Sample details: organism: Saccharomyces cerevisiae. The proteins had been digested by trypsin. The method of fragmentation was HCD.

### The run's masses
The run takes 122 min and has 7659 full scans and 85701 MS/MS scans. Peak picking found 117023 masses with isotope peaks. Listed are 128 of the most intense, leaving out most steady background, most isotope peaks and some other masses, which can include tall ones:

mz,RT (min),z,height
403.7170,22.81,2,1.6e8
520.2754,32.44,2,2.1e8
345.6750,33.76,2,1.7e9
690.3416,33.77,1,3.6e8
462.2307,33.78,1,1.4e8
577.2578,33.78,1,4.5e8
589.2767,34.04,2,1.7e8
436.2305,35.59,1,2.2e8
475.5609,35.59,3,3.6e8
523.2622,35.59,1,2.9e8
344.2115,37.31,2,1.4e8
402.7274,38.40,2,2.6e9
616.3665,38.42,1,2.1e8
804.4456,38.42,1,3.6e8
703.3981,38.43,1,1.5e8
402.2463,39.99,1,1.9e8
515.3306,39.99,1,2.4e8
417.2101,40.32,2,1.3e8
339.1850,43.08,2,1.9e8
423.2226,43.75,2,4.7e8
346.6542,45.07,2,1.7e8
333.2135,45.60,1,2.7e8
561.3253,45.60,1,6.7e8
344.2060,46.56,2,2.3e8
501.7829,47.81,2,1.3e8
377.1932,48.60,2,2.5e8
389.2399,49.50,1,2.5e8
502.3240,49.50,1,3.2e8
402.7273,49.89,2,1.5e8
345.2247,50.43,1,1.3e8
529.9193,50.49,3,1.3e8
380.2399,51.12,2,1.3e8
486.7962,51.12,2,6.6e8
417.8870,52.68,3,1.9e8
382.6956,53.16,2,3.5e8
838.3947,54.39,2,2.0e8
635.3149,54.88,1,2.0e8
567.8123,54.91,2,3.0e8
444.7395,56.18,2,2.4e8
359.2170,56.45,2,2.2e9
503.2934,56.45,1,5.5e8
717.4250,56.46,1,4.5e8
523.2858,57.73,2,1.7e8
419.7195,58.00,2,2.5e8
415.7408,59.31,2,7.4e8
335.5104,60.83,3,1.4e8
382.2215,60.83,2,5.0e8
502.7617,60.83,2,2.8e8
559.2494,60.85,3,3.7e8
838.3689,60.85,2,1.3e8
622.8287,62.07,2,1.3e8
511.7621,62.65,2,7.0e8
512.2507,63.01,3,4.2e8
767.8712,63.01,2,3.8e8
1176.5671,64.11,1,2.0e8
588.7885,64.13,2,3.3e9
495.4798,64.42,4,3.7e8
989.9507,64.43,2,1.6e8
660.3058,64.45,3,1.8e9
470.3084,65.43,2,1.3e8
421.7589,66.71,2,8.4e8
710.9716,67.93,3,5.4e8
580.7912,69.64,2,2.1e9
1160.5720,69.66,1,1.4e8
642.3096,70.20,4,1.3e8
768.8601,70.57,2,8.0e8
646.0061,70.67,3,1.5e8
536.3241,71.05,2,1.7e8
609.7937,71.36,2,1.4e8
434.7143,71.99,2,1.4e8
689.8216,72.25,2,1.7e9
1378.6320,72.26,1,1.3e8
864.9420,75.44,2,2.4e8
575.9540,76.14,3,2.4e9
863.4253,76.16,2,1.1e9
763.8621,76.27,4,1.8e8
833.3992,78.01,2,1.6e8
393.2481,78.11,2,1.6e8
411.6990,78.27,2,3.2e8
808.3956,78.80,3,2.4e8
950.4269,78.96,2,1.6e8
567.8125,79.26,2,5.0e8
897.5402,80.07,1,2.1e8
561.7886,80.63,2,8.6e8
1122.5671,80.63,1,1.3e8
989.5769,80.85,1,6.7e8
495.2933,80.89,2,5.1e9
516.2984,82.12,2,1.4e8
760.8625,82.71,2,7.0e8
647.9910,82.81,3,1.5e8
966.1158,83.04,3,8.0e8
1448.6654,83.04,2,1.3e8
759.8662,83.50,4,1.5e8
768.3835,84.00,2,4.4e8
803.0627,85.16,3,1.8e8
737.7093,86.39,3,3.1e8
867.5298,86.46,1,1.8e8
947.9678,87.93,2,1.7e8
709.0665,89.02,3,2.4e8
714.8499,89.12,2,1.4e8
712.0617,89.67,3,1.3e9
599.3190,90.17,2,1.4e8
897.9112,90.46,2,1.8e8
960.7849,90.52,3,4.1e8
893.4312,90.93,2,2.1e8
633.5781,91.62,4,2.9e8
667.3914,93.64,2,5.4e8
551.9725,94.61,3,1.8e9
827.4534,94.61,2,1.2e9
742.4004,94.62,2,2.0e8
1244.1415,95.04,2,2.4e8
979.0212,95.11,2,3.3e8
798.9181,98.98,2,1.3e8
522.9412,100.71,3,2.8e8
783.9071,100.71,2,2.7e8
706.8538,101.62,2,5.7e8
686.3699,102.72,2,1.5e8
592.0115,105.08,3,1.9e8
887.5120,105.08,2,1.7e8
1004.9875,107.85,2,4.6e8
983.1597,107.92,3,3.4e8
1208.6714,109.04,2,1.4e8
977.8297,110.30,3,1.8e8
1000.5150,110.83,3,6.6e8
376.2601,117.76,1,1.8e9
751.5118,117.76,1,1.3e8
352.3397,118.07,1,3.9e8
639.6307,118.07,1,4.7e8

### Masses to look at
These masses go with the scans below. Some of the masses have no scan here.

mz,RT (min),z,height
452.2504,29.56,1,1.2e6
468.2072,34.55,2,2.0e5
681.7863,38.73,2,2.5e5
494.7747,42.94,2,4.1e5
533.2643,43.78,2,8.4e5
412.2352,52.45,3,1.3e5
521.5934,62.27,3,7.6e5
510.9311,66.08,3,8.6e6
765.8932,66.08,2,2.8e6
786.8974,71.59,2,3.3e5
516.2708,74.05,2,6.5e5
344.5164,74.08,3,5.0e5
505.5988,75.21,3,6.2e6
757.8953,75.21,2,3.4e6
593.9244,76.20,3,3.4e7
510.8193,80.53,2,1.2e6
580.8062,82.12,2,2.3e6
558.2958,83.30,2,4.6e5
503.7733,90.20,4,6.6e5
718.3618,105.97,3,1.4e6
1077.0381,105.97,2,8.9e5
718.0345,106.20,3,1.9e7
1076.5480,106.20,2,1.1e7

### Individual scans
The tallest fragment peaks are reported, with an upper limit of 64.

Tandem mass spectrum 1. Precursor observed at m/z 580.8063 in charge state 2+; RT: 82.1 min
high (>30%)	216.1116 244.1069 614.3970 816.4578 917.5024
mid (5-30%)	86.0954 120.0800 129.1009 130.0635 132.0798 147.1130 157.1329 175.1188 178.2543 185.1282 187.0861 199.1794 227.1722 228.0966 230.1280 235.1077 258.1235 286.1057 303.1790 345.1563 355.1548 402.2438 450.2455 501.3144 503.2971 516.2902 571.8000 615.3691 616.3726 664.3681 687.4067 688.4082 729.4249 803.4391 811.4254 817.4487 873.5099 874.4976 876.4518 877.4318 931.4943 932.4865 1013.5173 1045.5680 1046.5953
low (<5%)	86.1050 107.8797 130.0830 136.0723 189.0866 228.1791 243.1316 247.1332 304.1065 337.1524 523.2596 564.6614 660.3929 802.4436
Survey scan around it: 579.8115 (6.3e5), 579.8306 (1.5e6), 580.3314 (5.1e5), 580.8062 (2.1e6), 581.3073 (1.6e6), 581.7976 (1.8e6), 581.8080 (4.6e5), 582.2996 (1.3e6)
Proposed peptide: GWTSDLVVQR, 99%
Peak assignments: 86.10 = L/I immonium, 175.12 = y1, 189.09 = internal TS, 216.11 = a2, 244.11 = b2, 303.18 = y2, 345.16 = b3, 402.24 = y3, 450.25 = y8-H2O++, 501.31 = y4, 571.80 = prec-H2O++, 614.40 = y5, 729.42 = y6, 816.46 = y7, 917.50 = y8

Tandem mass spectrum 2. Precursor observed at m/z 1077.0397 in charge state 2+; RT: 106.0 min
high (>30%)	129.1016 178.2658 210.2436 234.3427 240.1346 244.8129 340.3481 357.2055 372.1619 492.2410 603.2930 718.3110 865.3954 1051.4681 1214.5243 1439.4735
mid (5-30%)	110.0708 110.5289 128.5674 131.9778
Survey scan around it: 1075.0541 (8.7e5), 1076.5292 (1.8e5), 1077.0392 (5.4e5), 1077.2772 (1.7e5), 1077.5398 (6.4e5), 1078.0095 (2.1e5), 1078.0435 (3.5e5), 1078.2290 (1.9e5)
Proposed peptide: EKVLLDQIYWFN[Deamidated]HFSNV, 85% / other, 15%
Peak assignments: 110.07 = H immonium, 240.13 = b2-H2O, 603.29 = y5, 718.31 = y6, 865.40 = y7, 1051.47 = y8, 1214.52 = y9

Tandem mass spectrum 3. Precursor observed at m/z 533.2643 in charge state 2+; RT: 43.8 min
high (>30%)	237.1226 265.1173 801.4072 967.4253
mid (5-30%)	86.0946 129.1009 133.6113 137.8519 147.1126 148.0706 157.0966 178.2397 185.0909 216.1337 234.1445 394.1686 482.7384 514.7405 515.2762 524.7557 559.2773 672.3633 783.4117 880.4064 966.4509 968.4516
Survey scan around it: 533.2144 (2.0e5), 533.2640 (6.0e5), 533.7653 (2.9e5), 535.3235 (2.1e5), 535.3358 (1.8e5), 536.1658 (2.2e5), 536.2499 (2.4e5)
Proposed peptide: TYEISHSTK, 98%
Peak assignments: 86.09 = L/I immonium, 129.10 = y1-H2O, 147.11 = y1, 237.12 = a2, 265.12 = b2, 482.74 = y8++, 524.76 = prec-NH3++, 559.28 = y5, 672.36 = y6, 801.41 = y7

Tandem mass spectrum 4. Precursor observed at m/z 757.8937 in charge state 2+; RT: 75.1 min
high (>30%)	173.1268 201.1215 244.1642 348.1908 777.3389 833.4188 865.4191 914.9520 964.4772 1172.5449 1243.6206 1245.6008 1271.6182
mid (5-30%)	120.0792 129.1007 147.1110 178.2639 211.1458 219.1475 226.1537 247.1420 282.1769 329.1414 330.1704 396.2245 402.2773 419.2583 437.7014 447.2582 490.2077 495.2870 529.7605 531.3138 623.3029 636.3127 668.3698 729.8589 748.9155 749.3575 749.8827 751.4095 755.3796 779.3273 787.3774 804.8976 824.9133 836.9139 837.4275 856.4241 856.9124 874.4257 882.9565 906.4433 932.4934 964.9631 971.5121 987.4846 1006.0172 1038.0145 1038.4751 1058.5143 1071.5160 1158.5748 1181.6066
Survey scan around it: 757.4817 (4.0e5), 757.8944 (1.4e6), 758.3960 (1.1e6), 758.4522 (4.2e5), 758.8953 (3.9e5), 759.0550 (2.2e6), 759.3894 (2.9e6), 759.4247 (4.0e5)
Proposed peptide: RSMDGMVPIANVPK, 99%
Peak assignments: 129.10 = y1-H2O, 147.11 = y1, 226.15 = y2-H2O, 244.16 = y2, 396.22 = internal PIAN, 419.26 = y8++, 437.70 = b8++, 490.21 = b4, 529.76 = b10++, 636.31 = b12++, 777.34 = b7, 987.48 = b9, 1058.51 = b10, 1172.54 = b11, 1243.62 = a12, 1271.62 = b12

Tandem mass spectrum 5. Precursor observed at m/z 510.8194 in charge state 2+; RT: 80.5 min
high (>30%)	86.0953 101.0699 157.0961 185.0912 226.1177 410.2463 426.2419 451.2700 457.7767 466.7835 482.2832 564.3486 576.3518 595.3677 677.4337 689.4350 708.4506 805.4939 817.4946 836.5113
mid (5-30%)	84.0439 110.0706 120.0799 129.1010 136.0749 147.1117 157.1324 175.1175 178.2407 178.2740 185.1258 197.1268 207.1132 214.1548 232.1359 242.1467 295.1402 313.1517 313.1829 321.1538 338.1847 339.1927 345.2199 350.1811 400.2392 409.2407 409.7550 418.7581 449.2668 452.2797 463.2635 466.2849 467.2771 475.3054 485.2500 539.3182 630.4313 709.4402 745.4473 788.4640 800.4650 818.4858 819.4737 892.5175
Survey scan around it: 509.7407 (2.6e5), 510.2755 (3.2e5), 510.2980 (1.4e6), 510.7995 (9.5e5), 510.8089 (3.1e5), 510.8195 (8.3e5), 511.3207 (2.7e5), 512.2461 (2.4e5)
Proposed peptide: ALQILHLGR, 99%
Peak assignments: 84.04 = Q-NH3 immonium, 86.10 = L/I immonium, 101.07 = Q immonium, 110.07 = H immonium, 157.13 = a2, 175.12 = y1, 185.13 = b2, 232.14 = y2, 313.18 = b3, 345.22 = y3, 409.24 = b4-NH3, 410.25 = y7-NH3++, 418.76 = y7++, 466.78 = y8-NH3++, 475.31 = y8++, 482.28 = y4, 595.37 = y5, 708.45 = y6, 819.47 = y7-NH3, 836.51 = y7

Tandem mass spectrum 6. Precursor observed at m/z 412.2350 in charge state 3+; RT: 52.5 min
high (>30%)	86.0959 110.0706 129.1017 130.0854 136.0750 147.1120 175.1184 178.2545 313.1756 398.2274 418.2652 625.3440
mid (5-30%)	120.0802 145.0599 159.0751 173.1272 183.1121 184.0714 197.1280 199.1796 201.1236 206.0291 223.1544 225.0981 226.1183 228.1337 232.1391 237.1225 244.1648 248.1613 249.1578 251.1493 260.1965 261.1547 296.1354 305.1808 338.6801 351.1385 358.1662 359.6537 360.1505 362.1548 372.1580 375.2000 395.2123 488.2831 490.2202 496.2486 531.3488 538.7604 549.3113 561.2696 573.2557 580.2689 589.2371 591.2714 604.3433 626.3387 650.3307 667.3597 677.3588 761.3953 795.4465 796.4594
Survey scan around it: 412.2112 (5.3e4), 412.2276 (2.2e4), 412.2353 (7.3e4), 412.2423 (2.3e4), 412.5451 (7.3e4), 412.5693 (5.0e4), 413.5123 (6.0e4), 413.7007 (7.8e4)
Proposed peptide: SHHQTILLGTK, 99%
Peak assignments: 86.10 = L/I immonium, 110.07 = H immonium, 129.10 = y1-H2O, 130.09 = y1-NH3, 147.11 = y1, 201.12 = y4-NH3++, 225.10 = b2, 248.16 = y2, 296.14 = b5++, 305.18 = y3, 362.15 = b3, 418.27 = y4, 490.22 = b4, 531.35 = y5, 573.26 = b5-H2O, 591.27 = b5

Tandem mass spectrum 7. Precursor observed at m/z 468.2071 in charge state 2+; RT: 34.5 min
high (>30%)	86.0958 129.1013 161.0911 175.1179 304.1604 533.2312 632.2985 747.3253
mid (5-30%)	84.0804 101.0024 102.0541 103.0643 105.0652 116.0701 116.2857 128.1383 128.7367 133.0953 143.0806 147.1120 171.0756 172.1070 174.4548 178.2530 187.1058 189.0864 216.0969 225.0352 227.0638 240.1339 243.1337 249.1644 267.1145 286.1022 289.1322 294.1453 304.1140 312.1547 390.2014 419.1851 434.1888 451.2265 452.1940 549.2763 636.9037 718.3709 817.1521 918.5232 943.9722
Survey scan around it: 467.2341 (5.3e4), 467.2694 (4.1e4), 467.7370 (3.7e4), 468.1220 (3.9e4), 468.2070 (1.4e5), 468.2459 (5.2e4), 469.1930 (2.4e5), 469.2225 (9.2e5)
Proposed peptide: STDVNDER, 99%
Peak assignments: 102.05 = E immonium, 161.09 = a2, 171.08 = b2-H2O, 175.12 = y1, 189.09 = b2, 267.11 = y4++, 286.10 = b3-H2O, 304.11 = b3, 304.16 = y2, 419.19 = y3, 533.23 = y4, 632.30 = y5, 747.33 = y6

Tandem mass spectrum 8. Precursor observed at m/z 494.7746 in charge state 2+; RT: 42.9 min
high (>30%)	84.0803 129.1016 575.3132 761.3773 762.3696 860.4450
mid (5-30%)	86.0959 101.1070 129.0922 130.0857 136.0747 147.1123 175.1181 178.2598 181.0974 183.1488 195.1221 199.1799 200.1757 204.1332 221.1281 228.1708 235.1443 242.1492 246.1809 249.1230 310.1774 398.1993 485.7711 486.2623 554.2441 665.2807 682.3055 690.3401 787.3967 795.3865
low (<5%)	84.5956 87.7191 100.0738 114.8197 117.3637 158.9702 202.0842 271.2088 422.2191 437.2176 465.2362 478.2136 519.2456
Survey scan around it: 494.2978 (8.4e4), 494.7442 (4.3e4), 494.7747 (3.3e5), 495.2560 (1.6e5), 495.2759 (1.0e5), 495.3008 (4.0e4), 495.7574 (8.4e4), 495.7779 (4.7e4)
Proposed peptide: KVADGTLER, 99%
Peak assignments: 84.08 = K-NH3 immonium, 86.10 = L/I immonium, 101.11 = a1, 175.12 = y1, 200.18 = a2, 228.17 = b2, 271.21 = a3, 485.77 = prec-H2O++, 486.26 = prec-NH3++, 575.31 = y5, 690.34 = y6, 761.38 = y7, 860.45 = y8

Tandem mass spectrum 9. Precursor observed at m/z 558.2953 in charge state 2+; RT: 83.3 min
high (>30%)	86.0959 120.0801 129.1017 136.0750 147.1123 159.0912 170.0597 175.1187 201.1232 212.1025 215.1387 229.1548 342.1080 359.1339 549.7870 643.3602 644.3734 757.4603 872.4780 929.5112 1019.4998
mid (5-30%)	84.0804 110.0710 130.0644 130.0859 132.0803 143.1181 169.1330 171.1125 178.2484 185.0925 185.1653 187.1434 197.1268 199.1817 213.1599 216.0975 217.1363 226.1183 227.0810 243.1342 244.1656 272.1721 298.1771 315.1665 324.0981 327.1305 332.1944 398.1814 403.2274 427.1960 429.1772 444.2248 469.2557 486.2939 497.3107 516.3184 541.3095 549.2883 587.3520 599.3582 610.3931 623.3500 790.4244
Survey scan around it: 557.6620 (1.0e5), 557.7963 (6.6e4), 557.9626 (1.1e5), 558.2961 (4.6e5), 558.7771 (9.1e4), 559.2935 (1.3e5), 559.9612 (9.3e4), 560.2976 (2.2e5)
Proposed peptide: WGDIGALANAK, 99%
Peak assignments: 84.08 = K-NH3 immonium, 86.10 = L/I immonium, 129.10 = y1-H2O, 130.09 = y1-NH3, 143.12 = internal IG-CO, 147.11 = y1, 159.09 = W immonium, 171.11 = internal IG, 201.12 = y2-NH3, 315.17 = y3-NH3, 332.19 = y3, 359.13 = b3, 403.23 = y4, 516.32 = y5, 549.29 = prec-H2O++, 549.79 = prec-NH3++, 587.35 = y6, 644.37 = y7, 757.46 = y8, 872.48 = y9, 929.51 = y10

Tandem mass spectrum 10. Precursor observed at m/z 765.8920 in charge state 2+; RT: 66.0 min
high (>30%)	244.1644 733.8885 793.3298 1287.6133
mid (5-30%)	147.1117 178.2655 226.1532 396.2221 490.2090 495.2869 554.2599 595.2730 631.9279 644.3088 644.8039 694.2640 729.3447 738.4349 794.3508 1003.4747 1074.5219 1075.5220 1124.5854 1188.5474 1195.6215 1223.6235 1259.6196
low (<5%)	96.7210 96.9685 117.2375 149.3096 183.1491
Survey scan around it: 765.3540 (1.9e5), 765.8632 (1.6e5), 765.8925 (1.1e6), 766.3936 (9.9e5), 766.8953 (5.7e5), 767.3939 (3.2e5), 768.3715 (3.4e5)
Against scan 4, the neutral mass is about 16.00 Da heavier. Recurring here: that scan's b4, y1 and y2. Shifted by that mass: scan 4's b7 to 793.33, b9 to 1003.47, b10 to 1074.52, b11 to 1188.55, b12 to 1287.61.
Proposed peptide: RSMDGM[Oxidation]VPIANVPK, 95%
Peak assignments: 147.11 = y1, 226.15 = y2-H2O, 244.16 = y2, 396.22 = internal PIAN, 490.21 = b4, 644.31 = b12++, 694.26 = b6, 733.89 = prec-CH4SO++, 793.33 = b7, 1003.47 = b9, 1074.52 = b10, 1075.52 = b10 isotope, 1188.55 = b11, 1223.62 = b12-CH4SO, 1259.62 = a12, 1287.61 = b12

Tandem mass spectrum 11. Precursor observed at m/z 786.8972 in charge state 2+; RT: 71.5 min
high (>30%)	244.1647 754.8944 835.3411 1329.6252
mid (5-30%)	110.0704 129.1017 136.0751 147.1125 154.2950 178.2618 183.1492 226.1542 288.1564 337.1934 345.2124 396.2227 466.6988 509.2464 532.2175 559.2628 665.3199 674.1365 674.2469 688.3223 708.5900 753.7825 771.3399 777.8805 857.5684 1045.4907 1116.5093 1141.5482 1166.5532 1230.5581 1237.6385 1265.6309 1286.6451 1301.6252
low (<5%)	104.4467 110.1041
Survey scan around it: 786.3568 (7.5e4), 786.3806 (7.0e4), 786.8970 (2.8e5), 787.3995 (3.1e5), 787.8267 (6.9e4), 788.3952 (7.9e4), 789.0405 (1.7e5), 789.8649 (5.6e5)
Against scan 10, the neutral mass is about 42.01 Da heavier. The peaks in common include that scan's y1 and y2. Shifted by that mass: scan 10's b4 to 532.22, b7 to 835.34, b10 to 1116.51, b11 to 1230.56, b12 to 1329.63.
Proposed peptide: [Acetyl]-RSMDGM[Oxidation]VPIANVPK, 75% / other, 25%
Peak assignments: 129.10 = y1-H2O, 147.11 = y1, 226.15 = y2-H2O, 244.16 = y2, 396.22 = internal PIAN, 466.70 = b8++, 532.22 = b4, 665.32 = b12++, 754.89 = prec-CH4SO++, 771.34 = b7-CH4SO, 835.34 = b7, 1116.51 = b10, 1166.55 = b11-CH4SO, 1230.56 = b11, 1265.63 = b12-CH4SO, 1301.63 = a12, 1329.63 = b12

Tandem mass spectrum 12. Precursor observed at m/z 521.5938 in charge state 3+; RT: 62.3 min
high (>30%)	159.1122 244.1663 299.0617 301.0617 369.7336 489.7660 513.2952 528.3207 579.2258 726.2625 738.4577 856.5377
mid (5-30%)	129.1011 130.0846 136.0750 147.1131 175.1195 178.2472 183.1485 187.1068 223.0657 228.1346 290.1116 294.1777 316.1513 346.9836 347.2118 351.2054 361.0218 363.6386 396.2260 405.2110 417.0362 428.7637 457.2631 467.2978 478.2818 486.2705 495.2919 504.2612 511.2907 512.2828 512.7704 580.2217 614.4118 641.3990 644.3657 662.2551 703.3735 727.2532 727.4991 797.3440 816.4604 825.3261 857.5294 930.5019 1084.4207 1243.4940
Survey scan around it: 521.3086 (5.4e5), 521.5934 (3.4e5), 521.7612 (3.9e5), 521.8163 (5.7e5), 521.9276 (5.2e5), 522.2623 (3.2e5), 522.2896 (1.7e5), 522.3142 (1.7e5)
Against scan 10, this peptide measures about 31.99 Da heavier. Recurring here: scan 10's y1 and y2. Shifted by that mass: that scan's b6 to 726.26, b7 to 825.33.
Proposed peptide: RSM[Dioxidation]DGM[Oxidation]VPIANVPK, 85% / other, 15%
Peak assignments: 130.08 = y1-NH3, 147.11 = y1, 244.17 = y2, 290.11 = b5++, 363.64 = b6++, 369.73 = y7++, 396.23 = internal PIAN, 495.29 = internal PIANV, 511.29 = y5-NH3, 512.77 = y10-NH3++, 528.32 = y5, 579.23 = b5, 641.40 = y6, 726.26 = b6, 738.46 = y7, 825.33 = b7

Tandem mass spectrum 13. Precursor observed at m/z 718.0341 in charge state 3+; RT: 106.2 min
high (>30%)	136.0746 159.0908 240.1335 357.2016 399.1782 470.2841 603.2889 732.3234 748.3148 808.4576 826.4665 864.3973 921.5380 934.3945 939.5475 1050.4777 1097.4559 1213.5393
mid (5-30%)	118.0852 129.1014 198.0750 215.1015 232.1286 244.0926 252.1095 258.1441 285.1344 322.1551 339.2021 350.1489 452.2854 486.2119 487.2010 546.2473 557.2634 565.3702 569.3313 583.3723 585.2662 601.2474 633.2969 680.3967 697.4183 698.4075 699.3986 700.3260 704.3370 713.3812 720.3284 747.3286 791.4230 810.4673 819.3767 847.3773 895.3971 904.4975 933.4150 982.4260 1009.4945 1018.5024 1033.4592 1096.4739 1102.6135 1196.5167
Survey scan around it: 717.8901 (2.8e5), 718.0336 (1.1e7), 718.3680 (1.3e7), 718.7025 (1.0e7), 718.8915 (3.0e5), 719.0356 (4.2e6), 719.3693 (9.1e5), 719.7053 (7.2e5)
Relative to scan 2, the neutral mass is about 0.98 Da lighter. The peaks in common include scan 2's y5. Moved by the same mass: scan 2's y7 to 864.40, y8 to 1050.48, y9 to 1213.54.
Proposed peptide: EKVLLDQIYWFNHFSNV, 99%
Peak assignments: 118.09 = y1, 136.07 = Y immonium, 159.09 = W immonium, 215.10 = y2-NH3, 232.13 = y2, 240.13 = b2-H2O, 244.09 = internal DQ, 252.11 = internal NH, 258.14 = b2, 285.13 = internal HF, 322.16 = internal YW-CO, 339.20 = b3-H2O, 350.15 = internal YW, 399.18 = internal FNH, 452.29 = b4-H2O, 486.21 = internal NHFS, 546.25 = internal FNHF, 565.37 = b5-H2O, 603.29 = y5, 680.40 = b6-H2O, 698.41 = b6, 808.46 = b7-H2O, 826.47 = b7, 847.38 = y7-NH3, 864.40 = y7, 921.54 = b8-H2O, 939.55 = b8, 1009.49 = b16-NH3++, 1033.46 = y8-NH3, 1050.48 = y8, 1102.61 = b9, 1196.52 = y9-NH3, 1213.54 = y9

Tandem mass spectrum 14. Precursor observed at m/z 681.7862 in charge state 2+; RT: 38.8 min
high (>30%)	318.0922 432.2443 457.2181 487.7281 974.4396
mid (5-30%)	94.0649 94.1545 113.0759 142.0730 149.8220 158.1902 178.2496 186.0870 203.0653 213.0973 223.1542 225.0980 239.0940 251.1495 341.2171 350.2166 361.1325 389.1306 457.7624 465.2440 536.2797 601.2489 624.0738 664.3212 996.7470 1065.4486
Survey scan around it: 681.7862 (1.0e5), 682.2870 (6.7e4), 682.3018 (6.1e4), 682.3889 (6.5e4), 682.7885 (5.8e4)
Proposed peptide: SDDAPEEQNTEK, 90%
Peak assignments: 203.07 = b2, 318.09 = b3, 361.13 = a4, 389.13 = b4, 487.73 = y8++, 974.44 = y8

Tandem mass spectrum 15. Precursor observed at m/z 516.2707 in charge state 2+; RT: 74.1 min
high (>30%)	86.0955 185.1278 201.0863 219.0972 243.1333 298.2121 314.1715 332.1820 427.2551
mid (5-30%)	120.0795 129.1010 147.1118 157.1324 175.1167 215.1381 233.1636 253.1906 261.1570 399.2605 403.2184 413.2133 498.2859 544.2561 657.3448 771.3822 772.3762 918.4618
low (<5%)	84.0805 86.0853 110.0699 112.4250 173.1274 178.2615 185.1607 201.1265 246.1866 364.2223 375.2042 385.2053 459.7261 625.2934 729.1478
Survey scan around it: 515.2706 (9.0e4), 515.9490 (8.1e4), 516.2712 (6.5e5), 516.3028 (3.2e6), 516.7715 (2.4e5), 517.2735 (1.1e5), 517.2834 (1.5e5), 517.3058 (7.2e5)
Proposed peptide: LFNIMHEK, 99%
Peak assignments: 84.08 = K-NH3 immonium, 86.10 = L/I immonium, 110.07 = H immonium, 120.08 = F immonium, 129.10 = y1-H2O, 147.11 = y1, 233.16 = a2, 261.16 = b2, 375.20 = b3, 413.21 = y3, 459.73 = y7++, 544.26 = y4, 657.34 = y5, 771.38 = y6, 918.46 = y7

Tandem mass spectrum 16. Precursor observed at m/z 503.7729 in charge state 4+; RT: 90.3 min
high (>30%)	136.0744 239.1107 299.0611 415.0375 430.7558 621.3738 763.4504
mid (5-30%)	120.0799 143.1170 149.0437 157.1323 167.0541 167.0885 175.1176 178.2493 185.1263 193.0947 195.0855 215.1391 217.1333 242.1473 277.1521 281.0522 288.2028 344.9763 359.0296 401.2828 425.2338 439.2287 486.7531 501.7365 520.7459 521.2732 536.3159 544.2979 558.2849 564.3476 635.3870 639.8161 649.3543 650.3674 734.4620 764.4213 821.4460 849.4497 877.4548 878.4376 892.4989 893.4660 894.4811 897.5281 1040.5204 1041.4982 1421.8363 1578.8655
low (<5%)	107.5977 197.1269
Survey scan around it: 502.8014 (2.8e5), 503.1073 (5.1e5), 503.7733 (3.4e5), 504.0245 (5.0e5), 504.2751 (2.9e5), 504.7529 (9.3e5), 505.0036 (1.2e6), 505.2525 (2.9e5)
Proposed peptide: THPPSNRDPIYLGYLLR, 99%
Peak assignments: 136.07 = Y immonium, 175.12 = y1, 239.11 = b2, 288.20 = y2, 401.28 = y3, 501.74 = b9++, 558.28 = b10++, 564.35 = y4, 621.37 = y5, 639.82 = b11++, 734.46 = y6, 897.53 = y7

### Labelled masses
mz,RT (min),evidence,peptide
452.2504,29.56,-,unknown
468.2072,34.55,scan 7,STDVNDER
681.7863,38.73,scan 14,SDDAPEEQNTEK
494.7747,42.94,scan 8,KVADGTLER
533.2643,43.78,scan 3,TYEISHSTK
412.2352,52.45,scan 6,SHHQTILLGTK
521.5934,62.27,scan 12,RSM[Dioxidation]DGM[Oxidation]VPIANVPK
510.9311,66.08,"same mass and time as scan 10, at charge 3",RSMDGM[Oxidation]VPIANVPK
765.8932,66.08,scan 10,RSMDGM[Oxidation]VPIANVPK
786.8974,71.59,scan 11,[Acetyl]-RSMDGM[Oxidation]VPIANVPK (uncertain)
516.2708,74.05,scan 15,LFNIMHEK
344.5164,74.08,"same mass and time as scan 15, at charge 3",LFNIMHEK
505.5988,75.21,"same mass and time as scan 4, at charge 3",RSMDGMVPIANVPK
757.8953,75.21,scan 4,RSMDGMVPIANVPK
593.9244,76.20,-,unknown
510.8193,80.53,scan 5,ALQILHLGR
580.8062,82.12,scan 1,GWTSDLVVQR
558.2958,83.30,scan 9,WGDIGALANAK
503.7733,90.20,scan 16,THPPSNRDPIYLGYLLR
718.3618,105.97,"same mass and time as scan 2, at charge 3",EKVLLDQIYWFN[Deamidated]HFSNV
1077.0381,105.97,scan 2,EKVLLDQIYWFN[Deamidated]HFSNV
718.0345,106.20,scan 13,EKVLLDQIYWFNHFSNV
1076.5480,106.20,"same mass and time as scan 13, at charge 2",EKVLLDQIYWFNHFSNV